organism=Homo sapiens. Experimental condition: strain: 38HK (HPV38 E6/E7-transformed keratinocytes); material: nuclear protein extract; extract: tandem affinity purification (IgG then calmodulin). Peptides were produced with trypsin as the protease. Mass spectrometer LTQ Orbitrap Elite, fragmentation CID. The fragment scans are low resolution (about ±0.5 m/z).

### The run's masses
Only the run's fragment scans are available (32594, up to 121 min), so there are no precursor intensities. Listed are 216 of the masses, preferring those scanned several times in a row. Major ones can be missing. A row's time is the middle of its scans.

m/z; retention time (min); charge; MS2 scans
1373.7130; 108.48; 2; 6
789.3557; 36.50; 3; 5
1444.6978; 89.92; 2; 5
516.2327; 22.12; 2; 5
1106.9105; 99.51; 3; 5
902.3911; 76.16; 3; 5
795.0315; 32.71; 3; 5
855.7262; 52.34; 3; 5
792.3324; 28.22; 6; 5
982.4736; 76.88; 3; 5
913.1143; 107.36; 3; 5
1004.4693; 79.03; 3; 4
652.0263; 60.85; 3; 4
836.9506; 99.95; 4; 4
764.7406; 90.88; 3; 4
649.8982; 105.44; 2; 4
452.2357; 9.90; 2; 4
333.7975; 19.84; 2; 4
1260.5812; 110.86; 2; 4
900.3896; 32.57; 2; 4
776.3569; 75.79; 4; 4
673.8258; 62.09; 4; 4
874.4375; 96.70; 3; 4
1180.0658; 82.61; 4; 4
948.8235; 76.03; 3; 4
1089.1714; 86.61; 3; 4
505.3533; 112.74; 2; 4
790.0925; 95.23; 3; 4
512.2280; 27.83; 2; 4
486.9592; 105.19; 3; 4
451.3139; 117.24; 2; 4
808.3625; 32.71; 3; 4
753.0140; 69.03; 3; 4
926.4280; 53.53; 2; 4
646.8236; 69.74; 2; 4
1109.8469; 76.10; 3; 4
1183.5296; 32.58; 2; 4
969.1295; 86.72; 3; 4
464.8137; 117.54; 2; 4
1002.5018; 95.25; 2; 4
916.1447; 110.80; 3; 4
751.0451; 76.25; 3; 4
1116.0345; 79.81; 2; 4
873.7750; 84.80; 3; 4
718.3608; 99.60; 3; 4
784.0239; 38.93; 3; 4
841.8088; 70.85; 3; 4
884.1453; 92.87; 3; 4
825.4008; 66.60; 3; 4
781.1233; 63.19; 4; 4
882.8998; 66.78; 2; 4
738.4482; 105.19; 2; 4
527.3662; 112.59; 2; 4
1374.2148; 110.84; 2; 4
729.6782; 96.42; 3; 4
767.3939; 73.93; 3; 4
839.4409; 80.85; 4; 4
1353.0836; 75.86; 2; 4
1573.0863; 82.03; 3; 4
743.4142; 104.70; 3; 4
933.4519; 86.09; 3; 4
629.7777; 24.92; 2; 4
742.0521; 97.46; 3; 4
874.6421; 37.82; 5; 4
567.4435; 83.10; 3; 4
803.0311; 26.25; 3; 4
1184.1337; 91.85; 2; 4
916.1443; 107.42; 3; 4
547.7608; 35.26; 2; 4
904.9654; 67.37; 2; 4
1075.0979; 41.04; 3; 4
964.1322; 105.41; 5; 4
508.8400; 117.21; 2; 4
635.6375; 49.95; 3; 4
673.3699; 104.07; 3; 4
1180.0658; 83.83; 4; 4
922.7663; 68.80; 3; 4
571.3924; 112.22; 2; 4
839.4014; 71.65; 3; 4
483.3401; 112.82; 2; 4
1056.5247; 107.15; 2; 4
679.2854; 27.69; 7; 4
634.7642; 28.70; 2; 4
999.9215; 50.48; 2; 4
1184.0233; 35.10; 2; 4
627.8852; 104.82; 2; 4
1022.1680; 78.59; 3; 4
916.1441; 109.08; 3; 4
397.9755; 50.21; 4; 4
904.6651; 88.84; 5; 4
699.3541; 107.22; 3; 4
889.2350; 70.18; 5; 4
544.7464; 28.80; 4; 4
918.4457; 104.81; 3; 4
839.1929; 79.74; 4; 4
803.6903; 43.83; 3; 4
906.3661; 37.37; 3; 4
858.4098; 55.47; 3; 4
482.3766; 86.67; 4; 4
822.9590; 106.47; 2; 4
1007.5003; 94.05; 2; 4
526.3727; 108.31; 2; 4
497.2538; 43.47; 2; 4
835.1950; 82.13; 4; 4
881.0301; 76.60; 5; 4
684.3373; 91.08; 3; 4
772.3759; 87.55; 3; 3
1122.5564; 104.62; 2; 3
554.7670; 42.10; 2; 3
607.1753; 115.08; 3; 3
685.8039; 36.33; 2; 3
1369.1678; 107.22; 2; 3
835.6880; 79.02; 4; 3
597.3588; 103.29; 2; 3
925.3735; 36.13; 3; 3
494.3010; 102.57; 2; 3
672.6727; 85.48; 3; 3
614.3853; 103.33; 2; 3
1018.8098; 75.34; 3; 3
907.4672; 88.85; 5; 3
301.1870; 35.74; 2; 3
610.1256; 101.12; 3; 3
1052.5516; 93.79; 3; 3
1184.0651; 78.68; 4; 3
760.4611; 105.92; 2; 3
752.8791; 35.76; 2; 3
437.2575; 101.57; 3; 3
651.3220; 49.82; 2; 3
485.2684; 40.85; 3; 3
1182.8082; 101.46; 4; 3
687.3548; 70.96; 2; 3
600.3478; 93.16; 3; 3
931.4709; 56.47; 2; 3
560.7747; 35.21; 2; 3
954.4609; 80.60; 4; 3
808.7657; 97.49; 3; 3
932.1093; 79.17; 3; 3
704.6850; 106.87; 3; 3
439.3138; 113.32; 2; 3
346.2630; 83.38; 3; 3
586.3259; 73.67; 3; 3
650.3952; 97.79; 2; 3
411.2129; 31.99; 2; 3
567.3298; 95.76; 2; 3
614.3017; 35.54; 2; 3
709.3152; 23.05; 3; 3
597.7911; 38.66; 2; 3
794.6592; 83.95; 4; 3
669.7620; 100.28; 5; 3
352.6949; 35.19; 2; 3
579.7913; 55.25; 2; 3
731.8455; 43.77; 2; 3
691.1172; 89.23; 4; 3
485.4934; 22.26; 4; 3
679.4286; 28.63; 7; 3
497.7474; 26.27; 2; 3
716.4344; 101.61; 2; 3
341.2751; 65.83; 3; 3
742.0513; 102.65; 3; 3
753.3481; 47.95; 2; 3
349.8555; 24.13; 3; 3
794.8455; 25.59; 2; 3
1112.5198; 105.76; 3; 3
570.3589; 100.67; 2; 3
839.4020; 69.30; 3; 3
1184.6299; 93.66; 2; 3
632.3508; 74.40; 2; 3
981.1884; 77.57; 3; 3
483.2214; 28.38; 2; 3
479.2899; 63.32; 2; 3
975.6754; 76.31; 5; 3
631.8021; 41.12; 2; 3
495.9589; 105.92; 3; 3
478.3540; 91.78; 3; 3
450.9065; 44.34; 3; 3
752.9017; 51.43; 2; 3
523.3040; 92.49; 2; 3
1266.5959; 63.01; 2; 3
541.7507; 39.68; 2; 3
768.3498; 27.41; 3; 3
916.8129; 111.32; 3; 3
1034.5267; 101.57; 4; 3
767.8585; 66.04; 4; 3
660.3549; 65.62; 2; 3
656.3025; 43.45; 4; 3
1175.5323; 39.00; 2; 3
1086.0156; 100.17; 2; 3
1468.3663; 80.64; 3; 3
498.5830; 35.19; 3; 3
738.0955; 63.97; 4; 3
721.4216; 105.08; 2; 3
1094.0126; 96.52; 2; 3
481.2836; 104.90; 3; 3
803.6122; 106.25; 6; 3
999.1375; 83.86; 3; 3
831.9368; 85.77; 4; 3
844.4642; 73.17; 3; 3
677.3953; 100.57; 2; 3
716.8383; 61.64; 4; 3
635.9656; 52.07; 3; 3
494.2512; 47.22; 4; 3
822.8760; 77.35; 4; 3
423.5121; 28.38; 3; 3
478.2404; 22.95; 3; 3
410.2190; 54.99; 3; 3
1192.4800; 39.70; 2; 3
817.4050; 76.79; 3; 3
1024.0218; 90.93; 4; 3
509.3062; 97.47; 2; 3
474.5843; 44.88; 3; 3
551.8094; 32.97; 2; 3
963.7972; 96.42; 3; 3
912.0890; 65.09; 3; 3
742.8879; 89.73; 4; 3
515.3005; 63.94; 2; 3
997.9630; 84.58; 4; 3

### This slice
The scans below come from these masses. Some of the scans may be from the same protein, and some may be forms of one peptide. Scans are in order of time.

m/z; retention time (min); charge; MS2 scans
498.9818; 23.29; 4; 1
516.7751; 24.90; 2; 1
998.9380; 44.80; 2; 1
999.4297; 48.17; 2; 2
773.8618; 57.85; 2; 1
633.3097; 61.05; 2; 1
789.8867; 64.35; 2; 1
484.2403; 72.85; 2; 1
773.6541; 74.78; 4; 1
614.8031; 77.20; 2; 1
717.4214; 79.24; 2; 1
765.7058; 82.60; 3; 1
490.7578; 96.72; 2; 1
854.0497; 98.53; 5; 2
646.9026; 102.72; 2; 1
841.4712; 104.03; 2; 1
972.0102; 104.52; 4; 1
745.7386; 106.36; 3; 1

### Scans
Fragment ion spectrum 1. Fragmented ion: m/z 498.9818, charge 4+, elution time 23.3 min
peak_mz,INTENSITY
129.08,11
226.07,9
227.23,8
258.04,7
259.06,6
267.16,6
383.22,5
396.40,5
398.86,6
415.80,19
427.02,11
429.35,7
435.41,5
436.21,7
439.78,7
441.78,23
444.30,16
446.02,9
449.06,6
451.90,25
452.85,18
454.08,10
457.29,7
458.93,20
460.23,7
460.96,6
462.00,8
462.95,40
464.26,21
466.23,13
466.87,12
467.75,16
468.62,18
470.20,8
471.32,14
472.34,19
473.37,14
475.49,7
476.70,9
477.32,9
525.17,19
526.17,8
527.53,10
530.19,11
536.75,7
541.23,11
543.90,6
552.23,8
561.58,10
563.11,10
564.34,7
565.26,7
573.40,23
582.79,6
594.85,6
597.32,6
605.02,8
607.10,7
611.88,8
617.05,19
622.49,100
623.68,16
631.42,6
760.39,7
Fragment ions:
y6: 760.39
y10++: 622.49
b2: 267.16
b4: 525.17
y1-H2O: 129.08
b4 isotope: 526.17
Proposed peptides:
1. HEEEPKPEEKPEEEEK	90%

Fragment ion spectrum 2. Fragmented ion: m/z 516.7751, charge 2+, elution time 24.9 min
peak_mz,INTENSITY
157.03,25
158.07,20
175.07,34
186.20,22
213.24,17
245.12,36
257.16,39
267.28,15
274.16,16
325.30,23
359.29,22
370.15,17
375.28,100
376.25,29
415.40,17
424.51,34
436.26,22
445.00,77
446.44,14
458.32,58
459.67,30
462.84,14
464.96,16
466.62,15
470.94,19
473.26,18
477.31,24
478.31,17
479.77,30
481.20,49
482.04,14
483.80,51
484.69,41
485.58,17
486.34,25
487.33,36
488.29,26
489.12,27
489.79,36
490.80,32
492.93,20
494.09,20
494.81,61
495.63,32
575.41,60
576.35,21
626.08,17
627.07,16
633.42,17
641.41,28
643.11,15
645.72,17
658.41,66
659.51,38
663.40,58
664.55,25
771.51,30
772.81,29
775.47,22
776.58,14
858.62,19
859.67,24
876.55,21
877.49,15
Fragment ions:
y1: 175.07
y3: 375.28
y5: 575.41
y7: 775.47
y8: 876.55
b4: 458.32
b6: 658.41
b7: 771.51
y4-H2O: 486.34
b6-NH3: 641.41
y3 isotope: 376.25
y5 isotope: 576.35
b6 isotope: 659.51
y7 isotope: 776.58
y8 isotope: 877.49
Proposed peptides:
1. RTAEAELSR	99%

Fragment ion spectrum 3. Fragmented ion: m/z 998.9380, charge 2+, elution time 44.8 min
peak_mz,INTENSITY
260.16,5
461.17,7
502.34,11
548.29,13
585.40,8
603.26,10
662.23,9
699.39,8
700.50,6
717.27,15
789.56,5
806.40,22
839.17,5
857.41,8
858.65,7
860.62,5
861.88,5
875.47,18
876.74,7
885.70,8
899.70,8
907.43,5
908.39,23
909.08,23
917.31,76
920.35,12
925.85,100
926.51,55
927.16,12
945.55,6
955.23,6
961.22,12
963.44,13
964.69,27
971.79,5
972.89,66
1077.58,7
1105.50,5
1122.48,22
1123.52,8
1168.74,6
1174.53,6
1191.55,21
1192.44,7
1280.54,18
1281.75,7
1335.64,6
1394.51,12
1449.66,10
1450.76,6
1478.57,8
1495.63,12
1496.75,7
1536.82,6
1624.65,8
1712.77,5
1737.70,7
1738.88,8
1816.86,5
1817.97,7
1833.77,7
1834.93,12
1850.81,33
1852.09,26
Fragment ions:
y2: 260.16
y4: 461.17
y5: 548.29
y6: 662.23
y8: 806.40
y9: 920.35
y11: 1122.48
y13: 1280.54
y14: 1394.51
y15: 1495.63
y16: 1624.65
b5: 502.34
b6: 603.26
b7: 717.27
b9: 875.47
b11: 1077.58
b12: 1191.55
b14: 1335.64
b15: 1449.66
b16: 1536.82
b18: 1737.70
b19: 1850.81
y11-NH3: 1105.50
y15-NH3: 1478.57
b6-H2O: 585.40
b7-H2O: 699.39
b9-H2O: 857.41
b12-NH3: 1174.53
b19-NH3: 1833.77
y11 isotope: 1123.52
b12 isotope: 1192.44
b15 isotope: 1450.76
y15 isotope: 1496.75
b18 isotope: 1738.88
Proposed peptides:
1. ALTSETNGTDSNGSNSSNIQ	99%

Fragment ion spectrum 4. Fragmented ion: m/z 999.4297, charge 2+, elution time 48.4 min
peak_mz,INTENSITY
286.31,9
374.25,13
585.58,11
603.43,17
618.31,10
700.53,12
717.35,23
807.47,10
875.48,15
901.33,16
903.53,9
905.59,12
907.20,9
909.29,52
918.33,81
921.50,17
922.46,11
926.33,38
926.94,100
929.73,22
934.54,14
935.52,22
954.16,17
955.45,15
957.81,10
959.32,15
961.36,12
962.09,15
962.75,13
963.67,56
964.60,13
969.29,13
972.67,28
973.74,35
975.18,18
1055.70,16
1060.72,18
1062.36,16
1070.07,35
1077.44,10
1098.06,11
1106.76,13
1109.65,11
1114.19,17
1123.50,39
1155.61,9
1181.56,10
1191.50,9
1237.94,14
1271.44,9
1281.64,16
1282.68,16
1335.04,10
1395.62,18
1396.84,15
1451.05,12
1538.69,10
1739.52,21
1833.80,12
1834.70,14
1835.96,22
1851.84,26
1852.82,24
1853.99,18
Relative to scan 3, the neutral mass is about 0.98 Da heavier. The peaks in common include scan 3's b6, b7, b9, b11 and b12.
Fragment ions:
y3: 374.25
y8: 807.47
y9: 921.50
y11: 1123.50
y13: 1281.64
y14: 1395.62
b3: 286.31
b6: 603.43
b7: 717.35
b9: 875.48
b11: 1077.44
b12: 1191.50
b19: 1851.84
y9-H2O: 903.53
b19-H2O: 1833.80
y9 isotope: 922.46
y13 isotope: 1282.68
b19-H2O isotope: 1834.70
b19 isotope: 1852.82
Proposed peptides:
1. ALTSETNGTDSNGSN[Deamidated]SSNIQ	85%
2. anything else	15%

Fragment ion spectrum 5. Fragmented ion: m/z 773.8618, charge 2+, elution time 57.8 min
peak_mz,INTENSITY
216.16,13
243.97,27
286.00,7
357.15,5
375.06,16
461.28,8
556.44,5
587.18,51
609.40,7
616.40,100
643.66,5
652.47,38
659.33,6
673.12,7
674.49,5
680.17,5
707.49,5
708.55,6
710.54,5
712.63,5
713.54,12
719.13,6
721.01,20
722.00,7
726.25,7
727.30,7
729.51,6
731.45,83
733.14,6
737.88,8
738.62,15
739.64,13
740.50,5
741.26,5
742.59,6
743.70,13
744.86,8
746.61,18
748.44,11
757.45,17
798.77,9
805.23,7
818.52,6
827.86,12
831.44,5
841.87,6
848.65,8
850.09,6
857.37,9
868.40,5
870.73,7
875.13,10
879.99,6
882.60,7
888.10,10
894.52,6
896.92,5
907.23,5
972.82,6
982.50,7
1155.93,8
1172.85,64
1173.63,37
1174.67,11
Fragment ions:
y4: 461.28
y11: 1172.85
y11++: 587.18
y12++: 652.47
b2: 243.97
b3: 375.06
b7-H2O: 727.30
a2: 216.16
Proposed peptides:
1. [Carbamidomethyl]-DAMPSDANLNSINK	40%
2. D[Carbamidomethyl]AMPSDANLNSINK	10%
3. anything else	50%
The doubt is over which residue is modified.

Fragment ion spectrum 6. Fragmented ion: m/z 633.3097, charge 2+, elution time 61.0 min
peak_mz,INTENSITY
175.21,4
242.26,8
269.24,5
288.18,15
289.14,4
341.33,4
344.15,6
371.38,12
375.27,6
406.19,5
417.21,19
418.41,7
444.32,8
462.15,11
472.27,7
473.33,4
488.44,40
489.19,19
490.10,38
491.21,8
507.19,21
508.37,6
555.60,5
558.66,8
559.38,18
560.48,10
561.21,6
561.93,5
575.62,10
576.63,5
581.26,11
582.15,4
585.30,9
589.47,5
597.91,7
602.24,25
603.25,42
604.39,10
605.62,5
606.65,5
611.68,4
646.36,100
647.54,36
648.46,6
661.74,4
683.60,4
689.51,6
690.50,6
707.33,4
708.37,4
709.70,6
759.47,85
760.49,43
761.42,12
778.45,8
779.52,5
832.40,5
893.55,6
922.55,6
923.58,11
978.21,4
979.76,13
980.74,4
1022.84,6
Fragment ions:
y1: 175.21
y2: 288.18
y3: 417.21
y4: 488.44
y5: 559.38
y6: 646.36
y7: 759.47
y8: 922.55
b4: 344.15
b5: 507.19
b7: 707.33
b8: 778.45
y7-H2O++: 371.38
b3-H2O: 269.24
b6-H2O: 602.24
b6-NH3: 603.25
b9-NH3: 832.40
b5-NH3 or y9++: 490.10
y3 isotope: 418.41
b5 isotope: 508.37
b6-NH3 isotope: 604.39
y6 isotope: 647.54
y7 isotope: 760.49
b8 isotope: 779.52
Proposed peptides:
1. DGNGYISAAELR	99%

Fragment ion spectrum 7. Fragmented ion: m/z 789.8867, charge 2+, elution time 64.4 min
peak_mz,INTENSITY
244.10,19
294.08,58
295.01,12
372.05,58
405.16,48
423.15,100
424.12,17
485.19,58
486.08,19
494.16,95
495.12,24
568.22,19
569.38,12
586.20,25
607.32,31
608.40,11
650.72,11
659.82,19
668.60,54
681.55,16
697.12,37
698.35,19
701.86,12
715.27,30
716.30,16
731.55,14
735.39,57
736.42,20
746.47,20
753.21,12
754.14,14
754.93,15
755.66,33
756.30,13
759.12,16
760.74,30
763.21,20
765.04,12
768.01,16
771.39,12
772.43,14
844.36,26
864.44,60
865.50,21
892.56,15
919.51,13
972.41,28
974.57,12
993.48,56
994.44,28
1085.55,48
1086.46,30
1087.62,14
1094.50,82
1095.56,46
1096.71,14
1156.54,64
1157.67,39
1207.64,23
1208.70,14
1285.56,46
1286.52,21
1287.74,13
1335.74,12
Fragment ions:
y2: 294.08
y3: 423.15
y4: 494.16
y5: 607.32
y6: 735.39
y7: 864.44
y8: 993.48
y9: 1094.50
y10: 1207.64
y11: 1335.74
y11++: 668.60
b2: 244.10
b3: 372.05
b4: 485.19
b5: 586.20
b6: 715.27
b7: 844.36
b8: 972.41
b9: 1085.55
b10: 1156.54
b11: 1285.56
y3-H2O: 405.16
b5-H2O: 568.22
y3 isotope: 424.12
b4 isotope: 486.08
y4 isotope: 495.12
y5 isotope: 608.40
b6 isotope: 716.30
y6 isotope: 736.42
y7 isotope: 865.50
y8 isotope: 994.44
b9 isotope: 1086.46
y9 isotope: 1095.56
b10 isotope: 1157.67
y10 isotope: 1208.70
b11 isotope: 1286.52
Proposed peptides:
1. [Carbamidomethyl]-ADQLTEEQIAEFK	70%
2. anything else	30%

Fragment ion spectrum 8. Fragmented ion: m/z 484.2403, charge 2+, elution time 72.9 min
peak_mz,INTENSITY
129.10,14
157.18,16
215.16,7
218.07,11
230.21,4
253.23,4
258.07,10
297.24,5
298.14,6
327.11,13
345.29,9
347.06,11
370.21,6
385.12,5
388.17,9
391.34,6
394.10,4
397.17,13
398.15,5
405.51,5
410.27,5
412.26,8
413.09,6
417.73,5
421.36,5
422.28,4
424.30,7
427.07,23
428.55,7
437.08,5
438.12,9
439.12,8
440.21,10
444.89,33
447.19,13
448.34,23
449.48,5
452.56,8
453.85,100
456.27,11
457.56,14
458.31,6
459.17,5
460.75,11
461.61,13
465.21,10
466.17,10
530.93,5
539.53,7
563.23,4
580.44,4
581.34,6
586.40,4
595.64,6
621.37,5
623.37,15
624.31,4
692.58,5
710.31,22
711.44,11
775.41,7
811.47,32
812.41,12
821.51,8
Fragment ions:
y2: 218.07
y3: 347.06
y5: 623.37
y6: 710.31
y7: 811.47
b1: 157.18
b2: 258.07
b3: 345.29
b5: 621.37
b7: 821.51
b3-H2O: 327.11
a2: 230.21
a1 or y1-H2O: 129.10
y5 isotope: 624.31
y6 isotope: 711.44
y7 isotope: 812.41
Proposed peptides:
1. [Carbamyl]-ITSFEEAK	90%

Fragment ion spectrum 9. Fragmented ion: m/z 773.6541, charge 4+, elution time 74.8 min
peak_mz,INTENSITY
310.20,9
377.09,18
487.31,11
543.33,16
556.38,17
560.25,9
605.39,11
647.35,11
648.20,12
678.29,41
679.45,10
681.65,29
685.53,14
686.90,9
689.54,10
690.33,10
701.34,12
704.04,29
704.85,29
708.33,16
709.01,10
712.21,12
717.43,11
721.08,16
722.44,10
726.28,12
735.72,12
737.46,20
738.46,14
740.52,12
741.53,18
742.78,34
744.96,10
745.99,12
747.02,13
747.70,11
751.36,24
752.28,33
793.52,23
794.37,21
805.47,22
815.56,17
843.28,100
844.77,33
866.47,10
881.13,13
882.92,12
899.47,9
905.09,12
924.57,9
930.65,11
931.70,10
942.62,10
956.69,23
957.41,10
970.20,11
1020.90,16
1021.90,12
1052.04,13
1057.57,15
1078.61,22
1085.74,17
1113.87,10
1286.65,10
Fragment ions:
y5: 560.25
y15++: 793.52
y16++: 843.28
y17++: 899.47
y18++: 956.69
y19++: 1020.90
y21++: 1113.87
y21+++: 742.78
b7: 752.28
b12++: 647.35
b13++: 704.04
b24+++: 844.77
Proposed peptides:
1. KPEQVVALDAQNIVAVSC[Carbamidomethyl]GEAHTLALNDK isolated at M+1	90%

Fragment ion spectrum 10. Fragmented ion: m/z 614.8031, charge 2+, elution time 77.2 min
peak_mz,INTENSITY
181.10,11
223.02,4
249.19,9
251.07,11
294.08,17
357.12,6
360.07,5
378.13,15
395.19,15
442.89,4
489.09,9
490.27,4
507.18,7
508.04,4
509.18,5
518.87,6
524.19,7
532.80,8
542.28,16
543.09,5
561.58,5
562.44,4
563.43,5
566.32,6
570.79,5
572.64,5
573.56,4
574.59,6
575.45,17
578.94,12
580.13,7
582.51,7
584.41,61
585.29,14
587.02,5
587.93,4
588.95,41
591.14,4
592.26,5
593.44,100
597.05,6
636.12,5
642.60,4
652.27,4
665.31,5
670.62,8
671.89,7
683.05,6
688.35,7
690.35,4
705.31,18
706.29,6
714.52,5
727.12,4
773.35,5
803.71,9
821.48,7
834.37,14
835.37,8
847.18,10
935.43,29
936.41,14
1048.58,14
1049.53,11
Fragment ions:
y4: 542.28
y5: 705.31
y8: 1048.58
b1: 181.10
b4: 524.19
y5-NH3: 688.35
y2 or b2: 294.08
y3-NH3 or b3-NH3: 378.13
b3 or y3: 395.19
y6 or b6: 834.37
y7 or b7: 935.43
y4 isotope: 543.09
y5 isotope: 706.29
y8 isotope: 1049.53
Proposed peptides:
1. [Carbamyl]-HLTEYFTFK	90%

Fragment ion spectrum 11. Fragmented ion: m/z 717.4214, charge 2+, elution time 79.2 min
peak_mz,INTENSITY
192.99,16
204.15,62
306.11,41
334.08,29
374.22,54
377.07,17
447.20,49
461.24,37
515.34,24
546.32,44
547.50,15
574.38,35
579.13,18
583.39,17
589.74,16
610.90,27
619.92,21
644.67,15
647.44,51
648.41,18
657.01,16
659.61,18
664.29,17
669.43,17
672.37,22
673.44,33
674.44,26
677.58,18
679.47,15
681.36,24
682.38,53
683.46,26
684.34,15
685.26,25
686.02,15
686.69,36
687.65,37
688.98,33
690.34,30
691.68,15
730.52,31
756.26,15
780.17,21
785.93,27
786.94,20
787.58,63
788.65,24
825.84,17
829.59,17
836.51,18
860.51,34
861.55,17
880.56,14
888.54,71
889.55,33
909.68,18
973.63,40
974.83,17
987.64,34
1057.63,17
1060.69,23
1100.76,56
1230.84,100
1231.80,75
Fragment ions:
y2: 204.15
y4: 374.22
y5: 461.24
y6: 574.38
y7: 673.44
y8: 730.52
y9: 787.58
y10: 888.54
y11: 987.64
y12: 1100.76
b2: 334.08
b3: 447.20
b4: 546.32
b5: 647.44
b8: 860.51
b9: 973.63
b10: 1060.69
b12: 1230.84
a2: 306.11
b4 isotope: 547.50
b5 isotope: 648.41
y9 isotope: 788.65
b8 isotope: 861.55
y10 isotope: 889.55
b9 isotope: 974.83
b12 isotope: 1231.80
Proposed peptides:
1. [Carbamidomethyl]-YILVTGGVISGIGK	70%
2. anything else	30%

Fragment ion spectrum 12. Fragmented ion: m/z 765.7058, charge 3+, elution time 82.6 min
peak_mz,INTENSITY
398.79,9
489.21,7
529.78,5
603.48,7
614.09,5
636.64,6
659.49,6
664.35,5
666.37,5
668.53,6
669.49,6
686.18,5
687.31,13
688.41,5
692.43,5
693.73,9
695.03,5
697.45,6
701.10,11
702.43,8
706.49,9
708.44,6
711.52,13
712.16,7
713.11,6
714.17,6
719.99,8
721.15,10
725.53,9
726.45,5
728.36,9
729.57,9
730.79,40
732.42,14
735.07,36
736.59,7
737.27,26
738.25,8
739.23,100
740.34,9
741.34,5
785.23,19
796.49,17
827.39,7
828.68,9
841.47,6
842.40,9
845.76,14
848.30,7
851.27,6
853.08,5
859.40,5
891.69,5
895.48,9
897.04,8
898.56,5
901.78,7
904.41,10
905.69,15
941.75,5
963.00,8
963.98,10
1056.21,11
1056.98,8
Fragment ions:
y5: 489.21
y7: 739.23
y8: 796.49
y8++: 398.79
y9: 895.48
y10++: 529.78
y11++: 603.48
y13++: 711.52
y14++: 785.23
y15++: 841.47
y16++: 905.69
y17++: 963.00
y19++: 1056.21
b6: 614.09
b12++: 701.10
b16++: 904.41
y20-H2O+++: 730.79
y7 isotope: 740.34
Proposed peptides:
1. SPGEDQLFSEFYVGHLGSGIR	99%

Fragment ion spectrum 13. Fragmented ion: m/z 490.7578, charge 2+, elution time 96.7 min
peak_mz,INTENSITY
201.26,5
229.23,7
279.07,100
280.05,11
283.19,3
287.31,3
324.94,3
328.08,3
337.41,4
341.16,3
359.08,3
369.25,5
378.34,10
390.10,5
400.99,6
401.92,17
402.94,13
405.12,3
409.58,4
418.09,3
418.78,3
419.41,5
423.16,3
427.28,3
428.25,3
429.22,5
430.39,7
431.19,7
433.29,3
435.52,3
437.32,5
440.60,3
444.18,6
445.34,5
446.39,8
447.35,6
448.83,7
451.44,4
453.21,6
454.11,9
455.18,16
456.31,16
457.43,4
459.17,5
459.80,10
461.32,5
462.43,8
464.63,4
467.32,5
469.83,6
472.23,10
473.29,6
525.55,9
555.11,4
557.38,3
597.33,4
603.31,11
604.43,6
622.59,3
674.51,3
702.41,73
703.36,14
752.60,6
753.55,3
Fragment ions:
y2: 279.07
y3: 378.34
y4: 525.55
b2: 229.23
b4: 456.31
b5: 603.31
b6: 702.41
a2: 201.26
b4 isotope: 457.43
b6 isotope: 703.36
Proposed peptides:
1. DIVQFVPY	95%

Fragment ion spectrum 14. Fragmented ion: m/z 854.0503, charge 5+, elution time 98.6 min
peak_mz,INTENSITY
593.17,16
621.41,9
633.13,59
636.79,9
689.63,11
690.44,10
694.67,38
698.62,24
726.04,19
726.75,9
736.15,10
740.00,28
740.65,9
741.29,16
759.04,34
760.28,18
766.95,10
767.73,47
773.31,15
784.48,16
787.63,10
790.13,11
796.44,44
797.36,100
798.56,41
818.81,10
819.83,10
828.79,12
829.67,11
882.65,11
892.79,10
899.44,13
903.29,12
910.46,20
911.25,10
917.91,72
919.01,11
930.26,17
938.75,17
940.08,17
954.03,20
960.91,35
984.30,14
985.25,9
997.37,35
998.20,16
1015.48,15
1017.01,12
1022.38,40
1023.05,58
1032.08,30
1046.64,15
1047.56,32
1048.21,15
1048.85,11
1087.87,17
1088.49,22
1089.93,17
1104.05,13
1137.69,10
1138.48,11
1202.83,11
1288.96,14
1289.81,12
Fragment ions:
y12++: 633.13
y13++: 689.63
y15++: 796.44
y20++: 1046.64
y26+++: 917.91
y27+++: 960.91
y30+++: 1022.38
b13++: 694.67
b14++: 759.04
b16++: 882.65
b21++: 1137.69
y19++ or y29-H2O+++: 997.37
Proposed peptides:
1. TPELRDDDFLGGAEC[Carbamidomethyl]SLGQIVSSQVLTLPLMLKPGKPAGR	90%

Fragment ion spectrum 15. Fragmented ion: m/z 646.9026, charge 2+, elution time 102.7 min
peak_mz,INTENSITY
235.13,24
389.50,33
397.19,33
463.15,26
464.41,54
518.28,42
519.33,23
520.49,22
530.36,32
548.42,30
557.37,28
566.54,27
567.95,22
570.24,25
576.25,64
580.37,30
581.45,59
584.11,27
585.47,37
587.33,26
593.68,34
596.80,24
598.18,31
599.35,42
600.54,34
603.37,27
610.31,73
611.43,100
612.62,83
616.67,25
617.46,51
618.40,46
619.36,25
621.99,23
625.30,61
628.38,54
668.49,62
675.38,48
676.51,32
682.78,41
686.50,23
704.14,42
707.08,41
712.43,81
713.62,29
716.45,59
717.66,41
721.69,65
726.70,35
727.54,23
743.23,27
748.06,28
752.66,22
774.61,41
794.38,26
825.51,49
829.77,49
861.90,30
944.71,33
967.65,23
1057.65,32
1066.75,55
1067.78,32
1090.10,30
Fragment ions:
y4: 464.41
y5: 611.43
y6: 712.43
y7: 825.51
y9: 967.65
y10: 1066.75
b6: 581.45
y6 isotope: 713.62
y10 isotope: 1067.78
Proposed peptides:
1. ILVAALTFFLGK	99%

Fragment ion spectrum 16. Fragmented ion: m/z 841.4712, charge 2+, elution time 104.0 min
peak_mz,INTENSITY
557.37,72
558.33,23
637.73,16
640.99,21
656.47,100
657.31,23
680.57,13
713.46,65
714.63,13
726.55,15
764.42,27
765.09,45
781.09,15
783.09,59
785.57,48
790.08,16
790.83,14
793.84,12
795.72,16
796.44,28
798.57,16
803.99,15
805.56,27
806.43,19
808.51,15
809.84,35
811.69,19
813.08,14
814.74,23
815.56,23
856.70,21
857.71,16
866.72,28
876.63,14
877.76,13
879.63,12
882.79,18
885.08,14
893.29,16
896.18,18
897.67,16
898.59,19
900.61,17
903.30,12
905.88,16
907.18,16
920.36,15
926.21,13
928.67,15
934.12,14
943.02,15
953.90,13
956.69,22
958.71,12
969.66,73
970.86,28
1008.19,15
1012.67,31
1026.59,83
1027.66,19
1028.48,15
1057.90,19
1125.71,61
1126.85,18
Fragment ions:
y5: 557.37
y6: 656.47
y7: 785.57
y8: 856.70
y9: 969.66
b7: 713.46
b9: 897.67
b10: 1026.59
b11: 1125.71
b8-H2O: 808.51
y5 isotope: 558.33
y6 isotope: 657.31
b7 isotope: 714.63
b10 isotope: 1027.66
b11 isotope: 1126.85
Proposed peptides:
1. EALAQTVLAEVPTQLV	80%
2. anything else	20%

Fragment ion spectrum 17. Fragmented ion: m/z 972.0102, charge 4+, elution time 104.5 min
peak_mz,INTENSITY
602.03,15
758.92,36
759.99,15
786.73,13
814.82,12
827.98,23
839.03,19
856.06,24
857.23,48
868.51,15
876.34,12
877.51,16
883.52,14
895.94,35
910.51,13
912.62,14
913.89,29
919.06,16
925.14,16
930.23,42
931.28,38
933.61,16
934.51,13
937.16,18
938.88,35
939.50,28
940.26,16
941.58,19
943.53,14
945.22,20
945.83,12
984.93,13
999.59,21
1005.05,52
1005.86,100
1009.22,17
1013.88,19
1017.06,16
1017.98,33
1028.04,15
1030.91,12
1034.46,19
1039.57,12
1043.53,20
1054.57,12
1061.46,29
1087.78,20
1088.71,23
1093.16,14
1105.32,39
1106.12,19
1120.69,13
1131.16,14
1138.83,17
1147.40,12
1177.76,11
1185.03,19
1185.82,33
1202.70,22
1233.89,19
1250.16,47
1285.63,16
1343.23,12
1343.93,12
Fragment ions:
y8: 883.52
y19++: 1005.05
y21++: 1105.32
y23++: 1250.16
y24+++: 857.23
b10: 1202.70
b10++: 602.03
b14++: 758.92
b15++: 839.03
b17++: 938.88
Proposed peptides:
1. TPELRDDDFLGGAEC[Carbamidomethyl]SLGQIVSSQVLTLPLMLKPGK	90%

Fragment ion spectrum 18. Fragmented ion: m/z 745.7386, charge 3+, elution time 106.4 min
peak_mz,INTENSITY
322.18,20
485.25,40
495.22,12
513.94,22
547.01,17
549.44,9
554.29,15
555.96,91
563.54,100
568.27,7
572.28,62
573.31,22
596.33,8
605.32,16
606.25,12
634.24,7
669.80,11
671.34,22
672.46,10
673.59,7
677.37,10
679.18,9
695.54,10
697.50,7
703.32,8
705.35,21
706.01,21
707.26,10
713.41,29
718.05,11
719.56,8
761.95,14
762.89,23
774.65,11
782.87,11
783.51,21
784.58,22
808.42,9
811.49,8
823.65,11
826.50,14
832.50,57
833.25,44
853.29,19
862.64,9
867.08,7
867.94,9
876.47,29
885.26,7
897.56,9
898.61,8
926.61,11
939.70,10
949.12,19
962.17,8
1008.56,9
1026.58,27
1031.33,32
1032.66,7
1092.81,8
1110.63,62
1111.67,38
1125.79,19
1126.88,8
Fragment ions:
y2: 322.18
y3: 485.25
y4: 572.28
y5: 671.34
y6: 784.58
y9: 1110.63
y9++: 555.96
y10++: 605.32
y11++: 669.80
y12++: 705.35
y13++: 761.95
y14++: 811.49
b7: 713.41
b8: 826.50
b9: 897.56
b10: 1026.58
b10++: 513.94
b11++: 563.54
b15++: 782.87
b16++: 832.50
b17++: 876.47
b19++: 1031.33
b10-H2O: 1008.56
b16-H2O++: 823.65
b17-H2O++: 867.08
y4-H2O or b11-H2O++: 554.29
y4 isotope: 573.31
y5 isotope: 672.46
y9 isotope: 1111.67
Proposed peptides:
1. EALAQTVLAEVPTQLVSYFR	99%

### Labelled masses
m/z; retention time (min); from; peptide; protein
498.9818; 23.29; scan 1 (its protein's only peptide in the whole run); HEEEPKPEEKPEEEEK; TCEAL9 (rests on one peptide)
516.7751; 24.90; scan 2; RTAEAELSR; GOLGA3
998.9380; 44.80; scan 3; ALTSETNGTDSNGSNSSNIQ; PPP3CA
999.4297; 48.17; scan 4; ALTSETNGTDSNGSN[Deamidated]SSNIQ; PPP3CA
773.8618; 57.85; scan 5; [Carbamidomethyl]-DAMPSDANLNSINK (only a guess); PPP3CA, if the peptide is right
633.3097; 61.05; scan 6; DGNGYISAAELR; CALM1
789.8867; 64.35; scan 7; [Carbamidomethyl]-ADQLTEEQIAEFK (uncertain); CALM1, if the peptide is right
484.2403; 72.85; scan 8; [Carbamyl]-ITSFEEAK; PPP3CA
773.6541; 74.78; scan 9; KPEQVVALDAQNIVAVSC[Carbamidomethyl]GEAHTLALNDK isolated at M+1; HERC4
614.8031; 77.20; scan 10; [Carbamyl]-HLTEYFTFK; PPP3CA (or a close relative)
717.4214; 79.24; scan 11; [Carbamidomethyl]-YILVTGGVISGIGK (uncertain); CTPS1 (or a close relative), if the peptide is right
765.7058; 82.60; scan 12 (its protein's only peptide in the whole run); SPGEDQLFSEFYVGHLGSGIR; NLRP1 (rests on one peptide)
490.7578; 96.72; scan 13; DIVQFVPY; CPNE1
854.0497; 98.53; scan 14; TPELRDDDFLGGAEC[Carbamidomethyl]SLGQIVSSQVLTLPLMLKPGKPAGR; CPNE1
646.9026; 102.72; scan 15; ILVAALTFFLGK; SDAD1
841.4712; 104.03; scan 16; EALAQTVLAEVPTQLV (uncertain); CPNE1, if the peptide is right
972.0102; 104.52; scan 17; TPELRDDDFLGGAEC[Carbamidomethyl]SLGQIVSSQVLTLPLMLKPGK; CPNE1
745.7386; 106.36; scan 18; EALAQTVLAEVPTQLVSYFR; CPNE1

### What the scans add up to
- Scans 3, 4, 8 and 10: 3 peptides of Protein phosphatase 3 catalytic subunit alpha (PPP3CA, Q08209). These scans cover residues 155-163, 467-474 and 502-521 of its 521 residues. 1 of the peptides could also come from a close relative. Scan 5 may belong here too.
- Scans 13, 14, 17 and 18: 4 peptides of Copine-1 (CPNE1, Q99829). These scans cover residues 85-124, 479-486 and 495-514 of its 537 residues. Scan 16 may belong here too.